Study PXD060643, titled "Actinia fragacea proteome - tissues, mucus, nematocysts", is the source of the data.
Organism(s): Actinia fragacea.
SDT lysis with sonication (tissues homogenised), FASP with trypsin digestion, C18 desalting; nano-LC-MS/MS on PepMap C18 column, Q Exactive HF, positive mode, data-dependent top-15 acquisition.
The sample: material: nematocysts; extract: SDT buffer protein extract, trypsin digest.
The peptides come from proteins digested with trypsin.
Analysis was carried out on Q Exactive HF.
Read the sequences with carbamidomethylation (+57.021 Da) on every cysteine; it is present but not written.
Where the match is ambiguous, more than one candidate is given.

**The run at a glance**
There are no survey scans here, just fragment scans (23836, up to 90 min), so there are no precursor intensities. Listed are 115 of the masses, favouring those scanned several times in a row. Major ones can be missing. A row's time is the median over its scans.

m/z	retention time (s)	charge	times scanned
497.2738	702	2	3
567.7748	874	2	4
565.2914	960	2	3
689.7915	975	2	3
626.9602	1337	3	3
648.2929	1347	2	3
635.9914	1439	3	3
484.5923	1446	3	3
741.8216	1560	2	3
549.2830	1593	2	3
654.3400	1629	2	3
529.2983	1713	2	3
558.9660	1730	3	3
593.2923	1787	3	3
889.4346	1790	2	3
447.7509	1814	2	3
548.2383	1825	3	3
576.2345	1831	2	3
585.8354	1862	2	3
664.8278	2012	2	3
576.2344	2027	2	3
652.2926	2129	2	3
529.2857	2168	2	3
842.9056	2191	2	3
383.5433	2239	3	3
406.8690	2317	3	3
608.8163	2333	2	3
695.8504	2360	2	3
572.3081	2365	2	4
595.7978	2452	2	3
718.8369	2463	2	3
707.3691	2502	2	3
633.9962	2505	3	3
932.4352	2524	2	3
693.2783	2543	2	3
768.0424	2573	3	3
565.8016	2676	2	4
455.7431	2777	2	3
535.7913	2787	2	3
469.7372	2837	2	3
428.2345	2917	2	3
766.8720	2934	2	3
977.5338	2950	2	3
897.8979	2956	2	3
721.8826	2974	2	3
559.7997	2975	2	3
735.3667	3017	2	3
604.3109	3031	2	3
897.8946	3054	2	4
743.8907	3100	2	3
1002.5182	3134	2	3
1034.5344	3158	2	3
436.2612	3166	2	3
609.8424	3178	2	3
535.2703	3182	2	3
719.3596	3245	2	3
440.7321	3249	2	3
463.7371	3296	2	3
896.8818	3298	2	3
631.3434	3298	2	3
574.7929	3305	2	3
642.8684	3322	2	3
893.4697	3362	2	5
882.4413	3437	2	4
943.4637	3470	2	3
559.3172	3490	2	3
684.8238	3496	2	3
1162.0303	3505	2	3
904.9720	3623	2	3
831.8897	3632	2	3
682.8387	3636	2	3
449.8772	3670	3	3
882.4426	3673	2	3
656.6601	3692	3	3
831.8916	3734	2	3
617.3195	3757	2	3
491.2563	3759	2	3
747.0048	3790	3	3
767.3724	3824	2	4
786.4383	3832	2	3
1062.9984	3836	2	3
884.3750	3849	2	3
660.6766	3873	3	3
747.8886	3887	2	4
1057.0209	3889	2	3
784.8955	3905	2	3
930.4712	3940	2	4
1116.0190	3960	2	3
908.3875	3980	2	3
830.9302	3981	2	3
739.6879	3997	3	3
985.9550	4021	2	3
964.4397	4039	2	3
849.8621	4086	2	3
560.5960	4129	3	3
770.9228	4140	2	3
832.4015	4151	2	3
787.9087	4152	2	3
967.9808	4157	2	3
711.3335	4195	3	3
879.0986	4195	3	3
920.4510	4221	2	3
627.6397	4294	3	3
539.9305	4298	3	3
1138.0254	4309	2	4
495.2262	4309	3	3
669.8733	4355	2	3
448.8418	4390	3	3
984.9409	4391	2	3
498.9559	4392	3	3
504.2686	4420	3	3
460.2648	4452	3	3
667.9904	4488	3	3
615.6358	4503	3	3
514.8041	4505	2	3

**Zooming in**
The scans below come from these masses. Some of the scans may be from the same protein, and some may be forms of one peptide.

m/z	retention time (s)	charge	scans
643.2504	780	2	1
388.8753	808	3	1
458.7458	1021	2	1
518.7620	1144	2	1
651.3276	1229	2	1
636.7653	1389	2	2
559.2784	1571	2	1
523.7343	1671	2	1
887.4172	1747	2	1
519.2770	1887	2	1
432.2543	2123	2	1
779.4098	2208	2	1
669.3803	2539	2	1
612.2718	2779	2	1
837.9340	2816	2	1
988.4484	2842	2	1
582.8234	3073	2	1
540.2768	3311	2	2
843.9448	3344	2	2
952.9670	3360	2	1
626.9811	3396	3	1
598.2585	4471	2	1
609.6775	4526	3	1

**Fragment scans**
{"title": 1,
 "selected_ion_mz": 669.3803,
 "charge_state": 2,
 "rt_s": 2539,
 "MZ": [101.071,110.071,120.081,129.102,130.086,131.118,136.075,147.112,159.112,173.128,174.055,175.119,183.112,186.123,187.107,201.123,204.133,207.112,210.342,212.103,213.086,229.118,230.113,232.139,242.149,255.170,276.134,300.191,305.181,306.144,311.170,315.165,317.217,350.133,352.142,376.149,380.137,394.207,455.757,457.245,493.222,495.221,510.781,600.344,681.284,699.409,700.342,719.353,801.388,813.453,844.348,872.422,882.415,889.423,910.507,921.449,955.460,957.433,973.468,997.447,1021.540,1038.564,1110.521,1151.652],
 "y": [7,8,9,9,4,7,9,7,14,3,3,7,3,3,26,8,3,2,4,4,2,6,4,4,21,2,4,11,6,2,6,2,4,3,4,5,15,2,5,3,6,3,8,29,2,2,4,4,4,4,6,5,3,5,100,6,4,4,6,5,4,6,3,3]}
Assigned peaks:
175.119	y1 +R
232.139	y2 +G
600.344	y6
699.409	y7 +V
813.453	y8 +N
910.507	y9 +P
455.757	y9 2+
1038.564	y10 +Q
1151.652	y11 +L
187.107	b2 +SV
300.191	b3 +L
1021.540	y10-NH3
510.781	y10-H2O 2+
159.112	a2
212.103	internal-PN
242.149	internal-LQ
311.170	internal-PNV
101.071	imm Q
Assignment: SVLQPNVPTAVGR
Confidence: confident
Next best: -
Protein: cGMP-dependent protein kinase (LOC116289897, A0A6P8H8D0, Actinia tenebrosa)
Likely interfering peptide: EVIDYTLDQDK, 2+, precursor 669.83. Ions: y1 147.112, b2 229.118, y6 719.353, y7 882.415, y8 997.447, y9 1110.521

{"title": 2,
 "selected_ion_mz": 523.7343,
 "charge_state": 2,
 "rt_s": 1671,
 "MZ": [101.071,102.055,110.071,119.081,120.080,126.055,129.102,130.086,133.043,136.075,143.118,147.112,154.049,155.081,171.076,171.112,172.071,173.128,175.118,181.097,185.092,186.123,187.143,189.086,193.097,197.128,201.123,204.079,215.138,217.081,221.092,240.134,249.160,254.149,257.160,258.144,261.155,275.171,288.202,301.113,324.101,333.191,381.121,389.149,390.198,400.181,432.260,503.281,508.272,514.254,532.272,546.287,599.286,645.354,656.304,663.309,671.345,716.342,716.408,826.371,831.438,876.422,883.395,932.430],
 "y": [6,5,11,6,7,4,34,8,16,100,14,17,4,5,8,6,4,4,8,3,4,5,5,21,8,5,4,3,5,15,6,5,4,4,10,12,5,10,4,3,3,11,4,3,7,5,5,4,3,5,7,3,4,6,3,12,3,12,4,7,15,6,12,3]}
Assigned peaks:
147.112	y1 +K
275.171	y2 +Q
663.309	y5 +DCL
826.371	y6 +Y
883.395	y7 +G
221.092	b2 +YG
129.102	y1-H2O
130.086	y1-NH3
257.160	y2-H2O
258.144	y2-NH3
193.097	a2
389.149	internal-DCL
101.071	imm Q
133.043	imm C(cam)
136.075	imm Y
Assignment: YGYDCLQK
Confidence: confident
Next best: -
Protein: Fibropellin-1-like isoform X1 (LOC116303155, A0A6P8IN81, Actinia tenebrosa)

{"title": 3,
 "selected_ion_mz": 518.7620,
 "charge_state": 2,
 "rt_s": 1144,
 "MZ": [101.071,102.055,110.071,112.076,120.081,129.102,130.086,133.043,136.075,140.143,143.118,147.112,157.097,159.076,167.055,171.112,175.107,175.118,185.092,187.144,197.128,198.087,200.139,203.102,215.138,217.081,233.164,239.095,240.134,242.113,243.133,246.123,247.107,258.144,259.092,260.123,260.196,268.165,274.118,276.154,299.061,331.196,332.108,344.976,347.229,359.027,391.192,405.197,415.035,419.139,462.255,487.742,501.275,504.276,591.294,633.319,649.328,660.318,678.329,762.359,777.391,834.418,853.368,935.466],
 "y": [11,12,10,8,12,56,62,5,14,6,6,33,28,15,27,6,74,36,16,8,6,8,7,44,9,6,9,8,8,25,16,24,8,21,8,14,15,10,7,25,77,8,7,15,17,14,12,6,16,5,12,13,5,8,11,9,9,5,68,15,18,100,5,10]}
Assigned peaks:
147.112	y1 +K
260.196	y2 +L
347.229	y3 +S
462.255	y4 +D
591.294	y5 +E
678.329	y6 +S
777.391	y7 +V
834.418	y8 +G
935.466	y9 +T
203.102	b2 +TT
260.123	b3 +G
129.102	y1-H2O
130.086	y1-NH3
660.318	y6-H2O
185.092	b2-H2O
242.113	b3-H2O
175.107	a2
157.097	internal-GV
159.076	internal-TG
217.081	internal-SE
240.134	internal-TGV-H2O
258.144	internal-TGV
332.108	internal-SED
419.139	internal-SEDS
102.055	imm E
Assignment: TTGVSEDSLK
Confidence: confident
Next best: -
Protein: Spectrin alpha chain, non-erythrocytic 1-like (LOC116308157, A0A6P8J9G7, Actinia tenebrosa)

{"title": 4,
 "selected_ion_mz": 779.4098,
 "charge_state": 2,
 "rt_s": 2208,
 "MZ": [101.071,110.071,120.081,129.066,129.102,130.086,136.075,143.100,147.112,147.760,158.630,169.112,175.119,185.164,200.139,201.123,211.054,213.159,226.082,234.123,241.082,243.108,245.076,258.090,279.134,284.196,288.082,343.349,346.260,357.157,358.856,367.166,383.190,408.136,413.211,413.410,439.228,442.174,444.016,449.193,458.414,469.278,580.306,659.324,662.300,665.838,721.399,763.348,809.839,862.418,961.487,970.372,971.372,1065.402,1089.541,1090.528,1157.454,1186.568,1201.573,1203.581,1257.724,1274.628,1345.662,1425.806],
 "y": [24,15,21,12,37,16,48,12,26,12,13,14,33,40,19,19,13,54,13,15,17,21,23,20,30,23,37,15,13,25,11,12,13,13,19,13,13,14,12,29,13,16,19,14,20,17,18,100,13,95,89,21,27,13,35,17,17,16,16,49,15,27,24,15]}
Assigned peaks:
175.119	y1 +R
449.193	y3 +NC
662.300	y5 +NV
763.348	y6 +T
862.418	y7 +V
961.487	y8 +V
1089.541	y9 +Q
1203.581	y10 +N
1274.628	y11 +A
1345.662	y12 +A
213.159	b2 +VL
284.196	b3 +A
469.278	b5 +AN
1186.568	y10-NH3
580.306	b6-NH3
185.164	a2
201.123	internal-VT
243.108	internal-NQ
413.211	internal-ANQV
101.071	imm Q
Assignment: VLAANQVVTNVNCR
Confidence: confident
Next best: -
Protein: (E3-independent) E2 ubiquitin-conjugating enzyme UBE2O-like (LOC116301677, A0A6P8IJJ6, Actinia tenebrosa)

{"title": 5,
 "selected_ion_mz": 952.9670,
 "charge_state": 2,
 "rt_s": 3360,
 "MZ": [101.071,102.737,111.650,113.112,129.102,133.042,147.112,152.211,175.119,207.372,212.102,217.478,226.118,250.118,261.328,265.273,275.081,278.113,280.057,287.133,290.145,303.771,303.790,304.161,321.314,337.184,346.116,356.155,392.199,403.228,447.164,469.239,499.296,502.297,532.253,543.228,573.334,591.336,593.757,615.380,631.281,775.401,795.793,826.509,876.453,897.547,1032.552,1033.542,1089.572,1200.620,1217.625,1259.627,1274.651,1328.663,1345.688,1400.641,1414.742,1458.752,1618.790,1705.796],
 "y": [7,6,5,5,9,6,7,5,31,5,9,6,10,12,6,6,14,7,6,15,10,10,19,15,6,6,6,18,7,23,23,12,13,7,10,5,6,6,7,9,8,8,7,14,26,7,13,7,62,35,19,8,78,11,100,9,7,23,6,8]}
Assigned peaks:
175.119	y1 +R
290.145	y2 +D
403.228	y3 +L
502.297	y4 +V
615.380	y5 +L
775.401	y6 +C
876.453	y7 +T
1032.552	y9 +GV
1089.572	y10 +G
1217.625	y11 +Q
1274.651	y12 +G
1345.688	y13 +A
1458.752	y14 +I
1618.790	y15 +C
287.133	b3 +TAN
447.164	b4 +C
631.281	b6 +IA
1200.620	y11-NH3
1328.663	y13-NH3
543.228	b5-NH3
275.081	internal-NC
346.116	internal-ANC
101.071	imm Q
133.042	imm C(cam)
Assignment: TANCIAGQGGVTCLVLDR
Confidence: confident
Next best: -
Protein: cGMP-dependent protein kinase (LOC116289897, A0A6P8H8D0, Actinia tenebrosa)

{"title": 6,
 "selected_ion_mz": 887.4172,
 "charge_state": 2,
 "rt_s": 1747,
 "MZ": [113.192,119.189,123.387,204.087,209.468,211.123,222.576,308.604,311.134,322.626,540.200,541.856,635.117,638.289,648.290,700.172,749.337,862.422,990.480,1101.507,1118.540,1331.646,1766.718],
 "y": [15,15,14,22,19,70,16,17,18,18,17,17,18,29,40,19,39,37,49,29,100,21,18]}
Assigned peaks:
648.290	y5
749.337	y6 +T
862.422	y7 +L
990.480	y8 +Q
1118.540	y9 +Q
1331.646	y11 +NV
1101.507	y9-NH3
311.134	b3-H2O
540.200	b5-NH3
638.289	b6-H2O
Assignment: EAQNNVQQLTEENTR
Confidence: probable
Next best: -
Protein: Intersectin-1-like isoform X1 (LOC116291310, A0A6P8HF09, Actinia tenebrosa)

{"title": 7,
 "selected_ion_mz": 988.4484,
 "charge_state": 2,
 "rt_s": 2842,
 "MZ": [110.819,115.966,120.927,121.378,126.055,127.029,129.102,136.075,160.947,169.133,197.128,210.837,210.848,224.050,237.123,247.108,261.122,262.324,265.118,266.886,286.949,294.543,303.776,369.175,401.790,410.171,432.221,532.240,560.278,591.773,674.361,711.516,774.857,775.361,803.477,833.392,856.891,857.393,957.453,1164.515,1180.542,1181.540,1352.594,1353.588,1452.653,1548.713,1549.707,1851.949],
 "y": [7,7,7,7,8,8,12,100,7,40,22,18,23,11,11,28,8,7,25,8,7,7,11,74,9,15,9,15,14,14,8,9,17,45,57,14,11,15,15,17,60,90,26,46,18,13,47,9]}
Assigned peaks:
432.221	y4
560.278	y5 +Q
833.392	y7 +CL
1180.542	y10 +PSY
1352.594	y12 +GD
1548.713	y14 +PV
774.857	y14 2+
265.118	b2 +YT
129.102	y1-H2O
247.108	b2-H2O
410.171	b3-H2O
237.123	a2
369.175	internal-PVGD
136.075	imm Y
Assignment: YTYPVGDPSYCLQGNNK
Confidence: probable
Next best: -
Protein: Macrophage-expressed gene 1 protein-like isoform X1 (LOC116307500, A0A6P8J9Y3, Actinia tenebrosa)

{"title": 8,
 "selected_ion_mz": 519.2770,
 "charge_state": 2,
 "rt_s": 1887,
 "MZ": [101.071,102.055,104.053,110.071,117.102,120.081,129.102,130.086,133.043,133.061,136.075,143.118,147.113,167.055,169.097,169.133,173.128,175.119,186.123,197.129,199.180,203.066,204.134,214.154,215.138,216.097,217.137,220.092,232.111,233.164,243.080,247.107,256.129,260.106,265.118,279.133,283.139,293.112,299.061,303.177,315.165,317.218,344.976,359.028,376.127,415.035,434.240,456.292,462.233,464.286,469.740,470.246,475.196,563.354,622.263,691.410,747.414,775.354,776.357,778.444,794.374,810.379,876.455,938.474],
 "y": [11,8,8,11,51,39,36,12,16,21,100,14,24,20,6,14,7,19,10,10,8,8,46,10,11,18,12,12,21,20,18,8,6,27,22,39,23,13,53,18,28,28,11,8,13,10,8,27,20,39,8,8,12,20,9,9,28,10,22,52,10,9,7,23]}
Assigned peaks:
147.113	y1 +K
204.134	y2 +G
317.218	y3 +I
464.286	y4 +F
563.354	y5 +V
691.410	y6 +Q
778.444	y7 +S
938.474	y8 +C
469.740	y8 2+
260.106	b2 +VC
475.196	b4 +SQ
129.102	y1-H2O
130.086	y1-NH3
186.123	y2-H2O
232.111	a2
315.165	internal-SQV
376.127	internal-CSQ
462.233	internal-SQVF
101.071	imm Q
120.081	imm F
133.043	imm C(cam)
470.246	y8 2+ iso1
Assignment: VCSQVFIGK
Confidence: confident
Next best: -
Protein: Heterogeneous nuclear ribonucleoprotein R-like (LOC116302305, A0A6P8IKW7, Actinia tenebrosa)

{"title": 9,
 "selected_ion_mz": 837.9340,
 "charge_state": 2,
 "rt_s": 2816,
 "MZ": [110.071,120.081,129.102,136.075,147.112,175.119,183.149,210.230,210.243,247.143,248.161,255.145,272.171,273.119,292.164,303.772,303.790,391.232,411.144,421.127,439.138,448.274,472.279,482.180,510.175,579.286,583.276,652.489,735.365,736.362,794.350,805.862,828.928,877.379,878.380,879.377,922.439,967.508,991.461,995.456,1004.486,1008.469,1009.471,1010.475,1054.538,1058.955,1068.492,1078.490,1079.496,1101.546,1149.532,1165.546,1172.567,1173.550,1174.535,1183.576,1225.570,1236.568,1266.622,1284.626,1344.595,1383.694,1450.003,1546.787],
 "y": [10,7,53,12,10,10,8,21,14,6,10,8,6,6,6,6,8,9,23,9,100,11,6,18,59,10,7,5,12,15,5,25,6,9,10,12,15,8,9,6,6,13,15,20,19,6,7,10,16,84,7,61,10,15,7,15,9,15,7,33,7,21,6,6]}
Assigned peaks:
147.112	y1 +K
248.161	y2 +T
448.274	y4 +SL
967.508	y8
1054.538	y9 +S
1183.576	y10 +E
1284.626	y11 +T
1383.694	y12 +V
292.164	b2 +KY
391.232	b3 +V
129.102	y1-H2O
1266.622	y11-H2O
828.928	parent-H2O 2+
136.075	imm Y
Assignment: KYVTESDLYQSLTK
Confidence: confident
Next best: -
Protein: Spectrin alpha chain, non-erythrocytic 1-like (LOC116308157, A0A6P8J9G7, Actinia tenebrosa)

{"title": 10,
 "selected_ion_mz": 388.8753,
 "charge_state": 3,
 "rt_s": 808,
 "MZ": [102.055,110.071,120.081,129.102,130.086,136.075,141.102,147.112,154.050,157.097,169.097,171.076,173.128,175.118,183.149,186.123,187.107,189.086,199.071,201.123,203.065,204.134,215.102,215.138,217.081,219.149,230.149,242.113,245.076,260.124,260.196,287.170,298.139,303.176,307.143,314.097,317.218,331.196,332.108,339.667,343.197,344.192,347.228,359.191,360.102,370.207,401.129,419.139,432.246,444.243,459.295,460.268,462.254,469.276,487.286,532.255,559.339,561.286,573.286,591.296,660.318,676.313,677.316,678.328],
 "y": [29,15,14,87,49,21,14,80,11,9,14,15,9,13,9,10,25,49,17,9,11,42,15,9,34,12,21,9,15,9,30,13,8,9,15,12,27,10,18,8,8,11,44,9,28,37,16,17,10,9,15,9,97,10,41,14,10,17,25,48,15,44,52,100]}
Compared with scan 3, the neutral mass is about 128.09 Da heavier. Shared peaks include scan 3's y1, y2, y3, y4, y5 and y6. Moved by the same mass: that scan's b2 to 331.196 (b3 here).
Assigned peaks:
147.112	y1 +K
260.196	y2 +L
347.228	y3 +S
462.254	y4 +D
591.296	y5 +E
678.328	y6 +S
339.667	y6 2+
230.149	b2 +KT
331.196	b3 +T
487.286	b5 +GV
129.102	y1-H2O
130.086	y1-NH3
444.243	y4-H2O
573.286	y5-H2O
660.318	y6-H2O
157.097	b3-H2O 2+
370.207	b4-H2O
469.276	b5-H2O
169.097	internal-VS-H2O
173.128	internal-SL-CO
187.107	internal-VS
189.086	internal-SE-CO
199.071	internal-SE-H2O
201.123	internal-SL
203.065	internal-DS
217.081	internal-SE
242.113	internal-TTG-H2O
245.076	internal-ED
260.124	internal-TTG
314.097	internal-SED-H2O
332.108	internal-SED
359.191	internal-TTGV
419.139	internal-SEDS
102.055	imm E
Assignment: KTTGVSEDSLK
Confidence: confident
Next best: -
Protein: Spectrin alpha chain, non-erythrocytic 1-like (LOC116308157, A0A6P8J9G7, Actinia tenebrosa)

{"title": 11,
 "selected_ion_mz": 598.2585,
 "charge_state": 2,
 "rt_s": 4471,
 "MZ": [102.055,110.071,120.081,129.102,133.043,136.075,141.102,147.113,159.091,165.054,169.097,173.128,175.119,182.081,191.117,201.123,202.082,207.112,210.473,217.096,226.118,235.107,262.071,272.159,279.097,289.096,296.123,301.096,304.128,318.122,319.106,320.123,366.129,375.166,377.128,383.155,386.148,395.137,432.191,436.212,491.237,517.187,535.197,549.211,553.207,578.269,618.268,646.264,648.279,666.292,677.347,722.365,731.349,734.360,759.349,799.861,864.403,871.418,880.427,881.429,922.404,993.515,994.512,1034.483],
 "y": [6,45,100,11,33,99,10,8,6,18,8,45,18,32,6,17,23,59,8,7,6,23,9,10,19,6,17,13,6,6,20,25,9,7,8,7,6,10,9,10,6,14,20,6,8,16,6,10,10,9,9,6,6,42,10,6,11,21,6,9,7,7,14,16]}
Assigned peaks:
182.081	y1 +Y
296.123	y2 +N
383.155	y3 +S
235.107	b2 +SF
395.137	b3 +C
553.207	b5 +SA
666.292	b6 +L
279.097	y2-NH3
366.129	y3-NH3
217.096	b2-H2O
377.128	b3-H2O
535.197	b5-H2O
648.279	b6-H2O
207.112	a2
202.082	internal-SN
272.159	internal-SAL
301.096	internal-CSA-H2O
319.106	internal-CSA
432.191	internal-CSAL
120.081	imm F
133.043	imm C(cam)
136.075	imm Y
Assignment: SFCSALFSNY
Confidence: confident
Next best: -
Protein: Spectrin alpha chain, non-erythrocytic 1-like (LOC116308157, A0A6P8J9G7, Actinia tenebrosa)

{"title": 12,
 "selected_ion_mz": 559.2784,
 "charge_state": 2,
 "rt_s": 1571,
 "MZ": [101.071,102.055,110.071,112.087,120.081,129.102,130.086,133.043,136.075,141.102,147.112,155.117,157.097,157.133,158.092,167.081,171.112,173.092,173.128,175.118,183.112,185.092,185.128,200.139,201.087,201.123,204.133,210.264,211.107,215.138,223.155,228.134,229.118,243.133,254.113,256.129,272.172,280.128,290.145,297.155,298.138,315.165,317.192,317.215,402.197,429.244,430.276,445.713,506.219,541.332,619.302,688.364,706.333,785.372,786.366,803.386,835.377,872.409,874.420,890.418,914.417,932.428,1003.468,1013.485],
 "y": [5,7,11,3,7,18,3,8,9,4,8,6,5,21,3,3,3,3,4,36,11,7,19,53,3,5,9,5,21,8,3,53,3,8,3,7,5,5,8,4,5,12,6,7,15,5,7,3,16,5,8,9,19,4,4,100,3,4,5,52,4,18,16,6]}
Assigned peaks:
175.118	y1 +R
290.145	y2 +D
506.219	y4 +SE
619.302	y5 +I
706.333	y6 +S
803.386	y7 +P
402.197	y7 2+
890.418	y8 +S
445.713	y8 2+
228.134	b2 +NL
315.165	b3 +S
158.092	y1-NH3
785.372	y7-H2O
786.366	y7-NH3
872.409	y8-H2O
211.107	b2-NH3
297.155	b3-H2O
298.138	b3-NH3
200.139	a2
157.097	internal-SP-CO
167.081	internal-SP-H2O
173.128	internal-LS-CO
183.112	internal-LS-H2O
185.092	internal-SP
201.123	internal-LS
102.055	imm E
112.087	imm R-NH3
Assignment: NLSPSISEDR
Confidence: confident
Next best: -
Protein: Heterogeneous nuclear ribonucleoprotein R-like (LOC116302305, A0A6P8IKW7, Actinia tenebrosa)

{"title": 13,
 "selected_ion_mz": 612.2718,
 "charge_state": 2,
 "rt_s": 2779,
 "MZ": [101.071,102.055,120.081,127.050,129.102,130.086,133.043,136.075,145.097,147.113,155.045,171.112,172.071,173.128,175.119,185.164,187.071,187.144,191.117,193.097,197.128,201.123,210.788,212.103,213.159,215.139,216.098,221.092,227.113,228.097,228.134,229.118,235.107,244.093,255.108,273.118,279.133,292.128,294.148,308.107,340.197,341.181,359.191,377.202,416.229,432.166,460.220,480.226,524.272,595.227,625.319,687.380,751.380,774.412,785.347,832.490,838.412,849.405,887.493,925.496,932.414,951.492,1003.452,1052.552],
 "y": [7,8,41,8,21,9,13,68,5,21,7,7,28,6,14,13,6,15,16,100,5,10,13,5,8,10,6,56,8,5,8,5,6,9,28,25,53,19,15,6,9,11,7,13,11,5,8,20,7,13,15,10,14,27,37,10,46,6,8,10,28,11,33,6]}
Assigned peaks:
147.113	y1 +K
377.202	y3 +TE
524.272	y4 +F
625.319	y5 +T
785.347	y6 +C
932.414	y7 +F
1003.452	y8 +A
221.092	b2 +GY
292.128	b3 +A
129.102	y1-H2O
130.086	y1-NH3
359.191	y3-H2O
193.097	a2
235.107	internal-YA
308.107	internal-FC
102.055	imm E
120.081	imm F
133.043	imm C(cam)
136.075	imm Y
Assignment: GYAFCTFTEK
Confidence: confident
Next best: -
Protein: Heterogeneous nuclear ribonucleoprotein R-like (LOC116302305, A0A6P8IKW7, Actinia tenebrosa)

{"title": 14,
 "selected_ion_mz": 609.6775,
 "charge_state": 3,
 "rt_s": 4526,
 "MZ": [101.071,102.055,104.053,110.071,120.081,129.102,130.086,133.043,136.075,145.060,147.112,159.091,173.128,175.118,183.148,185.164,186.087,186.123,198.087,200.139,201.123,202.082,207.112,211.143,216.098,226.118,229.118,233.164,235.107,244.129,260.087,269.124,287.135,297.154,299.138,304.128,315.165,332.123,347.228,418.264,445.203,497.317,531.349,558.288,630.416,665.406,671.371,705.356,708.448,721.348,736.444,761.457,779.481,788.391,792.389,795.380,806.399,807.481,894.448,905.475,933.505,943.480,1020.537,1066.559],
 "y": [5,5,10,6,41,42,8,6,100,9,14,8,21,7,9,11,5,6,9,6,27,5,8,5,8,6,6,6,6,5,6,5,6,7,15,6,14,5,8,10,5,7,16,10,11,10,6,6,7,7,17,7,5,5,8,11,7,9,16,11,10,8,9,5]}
Assigned peaks:
147.112	y1 +K
347.228	y3 +TV
418.264	y4 +A
531.349	y5 +L
630.416	y6 +V
761.457	y7 +M
933.505	y9 +GD
1020.537	y10 +S
497.317	b4
665.406	b6 +PA
736.444	b7 +A
807.481	b8 +A
1066.559	b11 +SGD
129.102	y1-H2O
130.086	y1-NH3
201.123	y4-NH3 2+
200.139	a2
708.448	a7
779.481	a8
198.087	internal-ASG-H2O
216.098	internal-ASG
260.087	internal-SGD
287.135	internal-AASG
104.053	imm M
Assignment: LNRLPAAASGDMVLATVK
Confidence: confident
Next best: -
Protein: Large ribosomal subunit protein uL14 (LOC116295442, A0A6P8HUQ6, Actinia tenebrosa)

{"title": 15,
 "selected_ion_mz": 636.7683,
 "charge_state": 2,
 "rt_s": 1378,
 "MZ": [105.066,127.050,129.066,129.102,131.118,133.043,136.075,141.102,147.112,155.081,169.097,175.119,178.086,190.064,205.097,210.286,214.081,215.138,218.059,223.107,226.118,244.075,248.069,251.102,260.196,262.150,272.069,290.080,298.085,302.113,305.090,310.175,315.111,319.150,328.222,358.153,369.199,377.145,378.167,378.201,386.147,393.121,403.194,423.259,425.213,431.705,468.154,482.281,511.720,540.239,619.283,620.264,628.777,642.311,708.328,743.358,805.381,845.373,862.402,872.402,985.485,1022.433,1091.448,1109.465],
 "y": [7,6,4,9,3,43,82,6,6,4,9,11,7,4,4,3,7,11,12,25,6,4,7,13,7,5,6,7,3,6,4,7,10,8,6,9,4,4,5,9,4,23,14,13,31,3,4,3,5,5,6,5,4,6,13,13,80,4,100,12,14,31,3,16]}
Assigned peaks:
175.119	y1 +R
262.150	y2 +S
425.213	y3 +Y
540.239	y4 +D
319.150	y5 2+ +P
708.328	y6 +A
805.381	y7 +P
403.194	y7 2+
862.402	y8 +G
431.705	y8 2+
1022.433	y9 +C
511.720	y9 2+
1109.465	y10 +S
251.102	b2 +YS
468.154	b4 +CG
619.283	y5-H2O
620.264	y5-NH3
845.373	y8-NH3
1091.448	y10-H2O
393.121	b3-H2O
223.107	a2
141.102	internal-PA-CO
155.081	internal-GP
169.097	internal-PA
190.064	internal-CG-CO
218.059	internal-CG
226.118	internal-GPA
248.069	internal-SC
305.090	internal-SCG
315.111	internal-CGP
386.147	internal-CGPA
133.043	imm C(cam)
136.075	imm Y
Assignment: YSCGPAPDYSR
Confidence: confident
Next best: -
Protein: a variant or close relative of glutathione transferase (LOC116306869, A0A6P8J063, Actinia tenebrosa)

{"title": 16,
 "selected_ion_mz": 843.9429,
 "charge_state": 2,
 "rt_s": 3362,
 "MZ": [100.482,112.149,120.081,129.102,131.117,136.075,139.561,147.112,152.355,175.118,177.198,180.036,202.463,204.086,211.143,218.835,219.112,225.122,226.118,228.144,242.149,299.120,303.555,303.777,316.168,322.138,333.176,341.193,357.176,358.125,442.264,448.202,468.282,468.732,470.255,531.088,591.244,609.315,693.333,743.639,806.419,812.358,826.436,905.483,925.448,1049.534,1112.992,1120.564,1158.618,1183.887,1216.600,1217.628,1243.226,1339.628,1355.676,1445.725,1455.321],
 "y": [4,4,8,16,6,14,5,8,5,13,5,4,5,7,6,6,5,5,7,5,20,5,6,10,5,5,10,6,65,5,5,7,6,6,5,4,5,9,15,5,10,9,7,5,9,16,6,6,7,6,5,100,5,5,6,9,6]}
Assigned peaks:
175.118	y1 +R
693.333	y6
806.419	y7 +I
905.483	y8 +V
1049.534	y10 +GS
1120.564	y11 +A
1217.628	y12 +P
609.315	y12 2+
1445.725	y14 +DL
242.149	b2 +LQ
357.176	b3 +D
470.255	b4 +L
225.122	b2-NH3
442.264	a4
211.143	internal-LP
226.118	internal-PAG
Assignment: LQDLPAGSVIGTCSLR
Confidence: confident
Next best: -
Protein: hydroxymethylbilane synthase (LOC116295972, A0A6P8HTS0, Actinia tenebrosa)

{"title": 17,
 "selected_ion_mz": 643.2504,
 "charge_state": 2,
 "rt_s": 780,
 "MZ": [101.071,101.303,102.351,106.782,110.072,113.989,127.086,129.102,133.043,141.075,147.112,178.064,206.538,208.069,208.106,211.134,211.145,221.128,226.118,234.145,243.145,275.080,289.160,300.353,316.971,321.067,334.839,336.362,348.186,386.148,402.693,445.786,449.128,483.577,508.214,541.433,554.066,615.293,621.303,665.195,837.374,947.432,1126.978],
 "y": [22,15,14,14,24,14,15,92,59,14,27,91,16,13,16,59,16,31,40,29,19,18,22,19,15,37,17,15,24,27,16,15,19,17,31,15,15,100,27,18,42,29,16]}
Assigned peaks:
234.145	y2 +KS
348.186	y3 +N
508.214	y4 +C
621.303	y5 +L
837.374	y7 +TD
321.067	b2 +CC
449.128	b3 +Q
665.195	b5 +TD
947.432	y8-H2O
133.043	a1
101.071	imm Q
Assignment: CCQTDLCNKS
Confidence: confident
Next best: -
Protein: Uncharacterized protein LOC116307022 (LOC116307022, A0A6P8J0N4, Actinia tenebrosa)

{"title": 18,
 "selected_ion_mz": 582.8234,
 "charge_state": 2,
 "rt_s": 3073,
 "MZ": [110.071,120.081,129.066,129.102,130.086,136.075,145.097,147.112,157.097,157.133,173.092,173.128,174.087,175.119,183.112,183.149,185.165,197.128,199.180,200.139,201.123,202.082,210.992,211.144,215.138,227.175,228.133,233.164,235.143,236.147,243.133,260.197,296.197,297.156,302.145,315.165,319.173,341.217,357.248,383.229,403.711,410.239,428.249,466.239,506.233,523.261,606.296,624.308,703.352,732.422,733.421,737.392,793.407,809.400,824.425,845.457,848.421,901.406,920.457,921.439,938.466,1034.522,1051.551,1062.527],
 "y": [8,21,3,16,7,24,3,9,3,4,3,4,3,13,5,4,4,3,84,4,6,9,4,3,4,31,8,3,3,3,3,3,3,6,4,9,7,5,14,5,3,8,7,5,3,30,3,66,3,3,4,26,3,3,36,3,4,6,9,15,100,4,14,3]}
Assigned peaks:
175.119	y1 +R
319.173	y3 +GS
466.239	y4 +F
523.261	y5 +G
624.308	y6 +T
737.392	y7 +L
824.425	y8 +S
938.466	y9 +N
1051.551	y10 +L
227.175	b2 +LL
341.217	b3 +N
428.249	b4 +S
302.145	y3-NH3
506.233	y5-NH3
606.296	y6-H2O
403.711	y8-H2O 2+
920.457	y9-H2O
921.439	y9-NH3
1034.522	y10-NH3
410.239	b4-H2O
199.180	a2
173.128	internal-SL-CO
174.087	internal-NS-CO
183.112	internal-SL-H2O
197.128	internal-LT-H2O
200.139	internal-LN-CO
201.123	internal-SL
202.082	internal-NS
215.138	internal-LT
228.133	internal-LN
297.156	internal-LNS-H2O
315.165	internal-LNS
120.081	imm F
Assignment: LLNSLTGFGSR
Confidence: confident
Next best: -
Protein: Peptidyl-glycine alpha-amidating monooxygenase B-like isoform X1 (LOC116290559, A0A6P8HEP5, Actinia tenebrosa)

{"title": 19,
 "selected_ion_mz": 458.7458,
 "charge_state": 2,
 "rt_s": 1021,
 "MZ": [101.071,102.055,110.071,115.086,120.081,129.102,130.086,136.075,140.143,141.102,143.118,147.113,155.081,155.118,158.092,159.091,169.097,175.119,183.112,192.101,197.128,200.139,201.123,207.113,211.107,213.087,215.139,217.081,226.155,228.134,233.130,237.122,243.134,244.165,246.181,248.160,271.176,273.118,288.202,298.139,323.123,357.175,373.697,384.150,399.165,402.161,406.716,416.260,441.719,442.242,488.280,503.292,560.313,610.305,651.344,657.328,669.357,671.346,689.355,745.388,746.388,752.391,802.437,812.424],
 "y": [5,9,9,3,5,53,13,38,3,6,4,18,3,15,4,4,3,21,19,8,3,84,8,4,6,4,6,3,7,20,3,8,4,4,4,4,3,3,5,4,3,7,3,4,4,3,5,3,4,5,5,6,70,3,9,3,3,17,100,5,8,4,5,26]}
Assigned peaks:
175.119	y1 +R
288.202	y2 +I
416.260	y3 +Q
503.292	y4 +S
560.313	y5 +G
689.355	y6 +E
802.437	y7 +L
228.134	b2 +NL
357.175	b3 +E
158.092	y1-NH3
271.176	y2-NH3
671.346	y6-H2O
211.107	b2-NH3
200.139	a2
215.139	internal-LE-CO
243.134	internal-LE
273.118	internal-GSQ
402.161	internal-EGSQ
101.071	imm Q
102.055	imm E
Assignment: NLEGSQIR
Confidence: confident
Next best: -
Protein: cGMP-dependent protein kinase (LOC116289897, A0A6P8H8D0, Actinia tenebrosa)

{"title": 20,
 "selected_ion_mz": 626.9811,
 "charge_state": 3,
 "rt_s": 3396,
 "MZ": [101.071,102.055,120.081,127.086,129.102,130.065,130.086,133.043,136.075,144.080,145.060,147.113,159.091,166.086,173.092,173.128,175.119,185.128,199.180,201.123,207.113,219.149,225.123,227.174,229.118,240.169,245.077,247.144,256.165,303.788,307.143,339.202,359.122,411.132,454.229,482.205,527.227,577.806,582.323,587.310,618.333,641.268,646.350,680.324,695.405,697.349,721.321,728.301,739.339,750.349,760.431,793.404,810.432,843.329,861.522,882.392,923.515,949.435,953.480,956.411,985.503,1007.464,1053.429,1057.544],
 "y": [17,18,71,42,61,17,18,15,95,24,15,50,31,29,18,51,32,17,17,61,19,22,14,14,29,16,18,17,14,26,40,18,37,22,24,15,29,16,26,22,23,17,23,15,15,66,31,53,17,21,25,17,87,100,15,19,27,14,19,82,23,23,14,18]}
Assigned peaks:
147.113	y1 +K
307.143	y2 +C
527.227	y4 +GY
641.268	y5 +N
728.301	y6 +S
843.329	y7 +D
956.411	y8 +L
229.118	b2 +DL
697.349	b6
810.432	b7 +L
923.515	b8 +L
129.102	y1-H2O
130.086	y1-NH3
339.202	b3-H2O
680.324	b6-NH3
793.404	b7-NH3
201.123	a2
199.180	internal-LL-CO
227.174	internal-LL
454.229	internal-PENL
102.055	imm E
133.043	imm C(cam)
136.075	imm Y
Assignment: DLKPENLLLDSNGYCK
Confidence: confident
Next best: -
Protein: cGMP-dependent protein kinase (LOC116289897, A0A6P8H8D0, Actinia tenebrosa)

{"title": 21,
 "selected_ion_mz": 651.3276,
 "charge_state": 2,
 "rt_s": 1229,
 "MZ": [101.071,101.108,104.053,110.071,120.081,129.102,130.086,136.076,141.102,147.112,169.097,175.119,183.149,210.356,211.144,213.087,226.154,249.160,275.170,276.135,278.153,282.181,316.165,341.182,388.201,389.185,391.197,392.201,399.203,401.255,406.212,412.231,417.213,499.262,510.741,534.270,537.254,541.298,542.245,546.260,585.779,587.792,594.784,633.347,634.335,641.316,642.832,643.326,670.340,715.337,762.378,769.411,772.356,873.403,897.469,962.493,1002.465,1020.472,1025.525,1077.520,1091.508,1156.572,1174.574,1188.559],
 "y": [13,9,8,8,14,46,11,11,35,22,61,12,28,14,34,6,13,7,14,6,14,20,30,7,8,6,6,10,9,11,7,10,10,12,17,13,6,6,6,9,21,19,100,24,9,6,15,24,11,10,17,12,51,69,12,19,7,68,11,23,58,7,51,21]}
Assigned peaks:
175.119	y1 +R
391.197	y3 +TD
1020.472	y8
510.741	y8 2+
1091.508	y9 +A
546.260	y9 2+
1188.559	y10 +P
594.784	y10 2+
211.144	b2 +LP
282.181	b3 +A
1002.465	y8-H2O
537.254	y9-H2O 2+
585.779	y10-H2O 2+
183.149	a2
Assignment: LPATENERTDR
Confidence: unlikely
Next best: -
Protein: Protein FAM161B-like (LOC116291111, A0A6P8HED9, Actinia tenebrosa), if the peptide is right
Likely interfering peptide: KPDSIEVQQMK, 2+, precursor 651.84. Ions: y1 147.112, b2 226.154, y2 278.153, b3 341.182, y3 406.212, y4 534.270, b5 541.298, b6 670.340, y6 762.378, b7 769.411, b8 897.469, y8 962.493, b9 1025.525, y9 1077.520, b10 1156.572, y10 1174.574

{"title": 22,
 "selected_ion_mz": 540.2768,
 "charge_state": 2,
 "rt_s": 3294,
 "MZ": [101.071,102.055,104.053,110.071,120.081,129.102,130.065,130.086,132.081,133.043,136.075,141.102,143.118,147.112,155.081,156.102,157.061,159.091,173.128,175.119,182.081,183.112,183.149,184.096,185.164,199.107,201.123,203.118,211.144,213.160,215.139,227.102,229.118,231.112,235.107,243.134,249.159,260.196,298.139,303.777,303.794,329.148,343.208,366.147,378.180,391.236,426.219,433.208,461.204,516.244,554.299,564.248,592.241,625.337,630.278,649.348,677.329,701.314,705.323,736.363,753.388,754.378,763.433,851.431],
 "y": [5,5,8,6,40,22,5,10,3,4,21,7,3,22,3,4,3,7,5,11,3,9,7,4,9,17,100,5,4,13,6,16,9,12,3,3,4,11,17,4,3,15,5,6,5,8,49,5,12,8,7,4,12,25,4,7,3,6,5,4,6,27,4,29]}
Assigned peaks:
147.112	y1 +K
260.196	y2 +L
391.236	y3 +M
554.299	y4 +Y
625.337	y5 +A
754.378	y6 +E
851.431	y7 +P
426.219	y7 2+
229.118	b2 +DL
129.102	y1-H2O
130.086	y1-NH3
736.363	y6-H2O
201.123	a2
183.149	internal-LP-CO
199.107	internal-PE-CO
211.144	internal-LP
227.102	internal-PE
235.107	internal-AY
298.139	internal-PEA
366.147	internal-AYM
461.204	internal-PEAY
592.241	internal-PEAYM
705.323	internal-PEAYML
102.055	imm E
104.053	imm M
136.075	imm Y
Assignment: DLPEAYMLK
Confidence: confident
Next best: -
Protein: cGMP-dependent protein kinase (LOC116289897, A0A6P8H8D0, Actinia tenebrosa)

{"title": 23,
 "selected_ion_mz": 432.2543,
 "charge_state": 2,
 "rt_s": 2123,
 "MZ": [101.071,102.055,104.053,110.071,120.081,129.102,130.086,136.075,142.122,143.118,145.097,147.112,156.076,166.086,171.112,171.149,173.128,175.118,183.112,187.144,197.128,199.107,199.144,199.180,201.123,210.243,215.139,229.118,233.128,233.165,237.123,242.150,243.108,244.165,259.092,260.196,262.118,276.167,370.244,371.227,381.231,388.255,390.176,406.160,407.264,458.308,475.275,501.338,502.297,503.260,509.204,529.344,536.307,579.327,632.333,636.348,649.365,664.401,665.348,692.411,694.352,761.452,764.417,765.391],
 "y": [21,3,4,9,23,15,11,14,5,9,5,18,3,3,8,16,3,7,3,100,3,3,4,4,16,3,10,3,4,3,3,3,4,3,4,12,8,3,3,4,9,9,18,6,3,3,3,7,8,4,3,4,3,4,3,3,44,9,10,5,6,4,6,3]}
Assigned peaks:
147.112	y1 +K
260.196	y2 +I
388.255	y4 +AG
501.338	y5 +L
664.401	y6 +Y
761.452	y7 +P
381.231	y7 2+
199.107	b2 +TP
129.102	y1-H2O
130.086	y1-NH3
370.244	y4-H2O
371.227	y4-NH3
171.112	a2
136.075	imm Y
Assignment: TPYLAGIK at M+1
Confidence: confident
Next best: -
Protein: Peptidyl-glycine alpha-amidating monooxygenase B-like isoform X1 (LOC116290559, A0A6P8HEP5, Actinia tenebrosa)

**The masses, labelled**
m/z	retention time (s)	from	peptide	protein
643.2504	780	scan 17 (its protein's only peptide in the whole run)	CCQTDLCNKS	Uncharacterized protein LOC116307022 (A0A6P8J0N4) (rests on one peptide)
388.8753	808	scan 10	KTTGVSEDSLK	Spectrin alpha chain, non-erythrocytic 1-like (A0A6P8J9G7)
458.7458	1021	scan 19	NLEGSQIR	cGMP-dependent protein kinase (A0A6P8H8D0)
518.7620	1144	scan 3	TTGVSEDSLK	Spectrin alpha chain, non-erythrocytic 1-like (A0A6P8J9G7)
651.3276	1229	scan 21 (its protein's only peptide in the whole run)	LPATENERTDR (only a guess)	Protein FAM161B-like (A0A6P8HED9), if the peptide is right (rests on one peptide)
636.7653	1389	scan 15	YSCGPAPDYSR	a variant or close relative of glutathione transferase (A0A6P8J063)
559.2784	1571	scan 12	NLSPSISEDR	Heterogeneous nuclear ribonucleoprotein R-like (A0A6P8IKW7)
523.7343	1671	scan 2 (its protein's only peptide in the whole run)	YGYDCLQK	Fibropellin-1-like isoform X1 (A0A6P8IN81) (rests on one peptide)
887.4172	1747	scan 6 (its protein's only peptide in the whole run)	EAQNNVQQLTEENTR	Intersectin-1-like isoform X1 (A0A6P8HF09) (rests on one peptide)
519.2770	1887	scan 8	VCSQVFIGK	Heterogeneous nuclear ribonucleoprotein R-like (A0A6P8IKW7)
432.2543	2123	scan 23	TPYLAGIK at M+1	Peptidyl-glycine alpha-amidating monooxygenase B-like isoform X1 (A0A6P8HEP5)
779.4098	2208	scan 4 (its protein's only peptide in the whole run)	VLAANQVVTNVNCR	(E3-independent) E2 ubiquitin-conjugating enzyme UBE2O-like (A0A6P8IJJ6) (rests on one peptide)
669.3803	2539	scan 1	SVLQPNVPTAVGR	cGMP-dependent protein kinase (A0A6P8H8D0)
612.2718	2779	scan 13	GYAFCTFTEK	Heterogeneous nuclear ribonucleoprotein R-like (A0A6P8IKW7)
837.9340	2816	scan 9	KYVTESDLYQSLTK	Spectrin alpha chain, non-erythrocytic 1-like (A0A6P8J9G7)
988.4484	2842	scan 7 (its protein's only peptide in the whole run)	YTYPVGDPSYCLQGNNK	Macrophage-expressed gene 1 protein-like isoform X1 (A0A6P8J9Y3) (rests on one peptide)
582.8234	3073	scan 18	LLNSLTGFGSR	Peptidyl-glycine alpha-amidating monooxygenase B-like isoform X1 (A0A6P8HEP5)
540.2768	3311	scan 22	DLPEAYMLK	cGMP-dependent protein kinase (A0A6P8H8D0)
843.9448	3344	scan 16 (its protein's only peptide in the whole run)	LQDLPAGSVIGTCSLR	hydroxymethylbilane synthase (A0A6P8HTS0) (rests on one peptide)
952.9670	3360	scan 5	TANCIAGQGGVTCLVLDR	cGMP-dependent protein kinase (A0A6P8H8D0)
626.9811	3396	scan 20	DLKPENLLLDSNGYCK	cGMP-dependent protein kinase (A0A6P8H8D0)
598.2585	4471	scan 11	SFCSALFSNY	Spectrin alpha chain, non-erythrocytic 1-like (A0A6P8J9G7)
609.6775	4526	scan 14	LNRLPAAASGDMVLATVK	Large ribosomal subunit protein uL14 (A0A6P8HUQ6)

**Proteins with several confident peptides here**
- Scans 1, 5, 19, 20 and 22: 5 peptides of cGMP-dependent protein kinase (LOC116289897, A0A6P8H8D0, Actinia tenebrosa). These scans cover residues 85-97, 147-154, 265-273, 343-360 and 531-546 of its 717 residues.
- Scans 3, 9, 10 and 11: 4 peptides of Spectrin alpha chain, non-erythrocytic 1-like (LOC116308157, A0A6P8J9G7, Actinia tenebrosa). These scans cover residues 2256-2266, 2363-2376 and 2405-2414 of its 2414 residues.
- Scans 8, 12 and 13: 3 peptides of Heterogeneous nuclear ribonucleoprotein R-like (LOC116302305, A0A6P8IKW7, Actinia tenebrosa). These scans cover residues 152-160, 196-205 and 337-346 of its 636 residues.
- Scans 18 and 23: 2 peptides of Peptidyl-glycine alpha-amidating monooxygenase B-like isoform X1 (LOC116290559, A0A6P8HEP5, Actinia tenebrosa). These scans cover residues 191-198 and 607-617 of its 696 residues.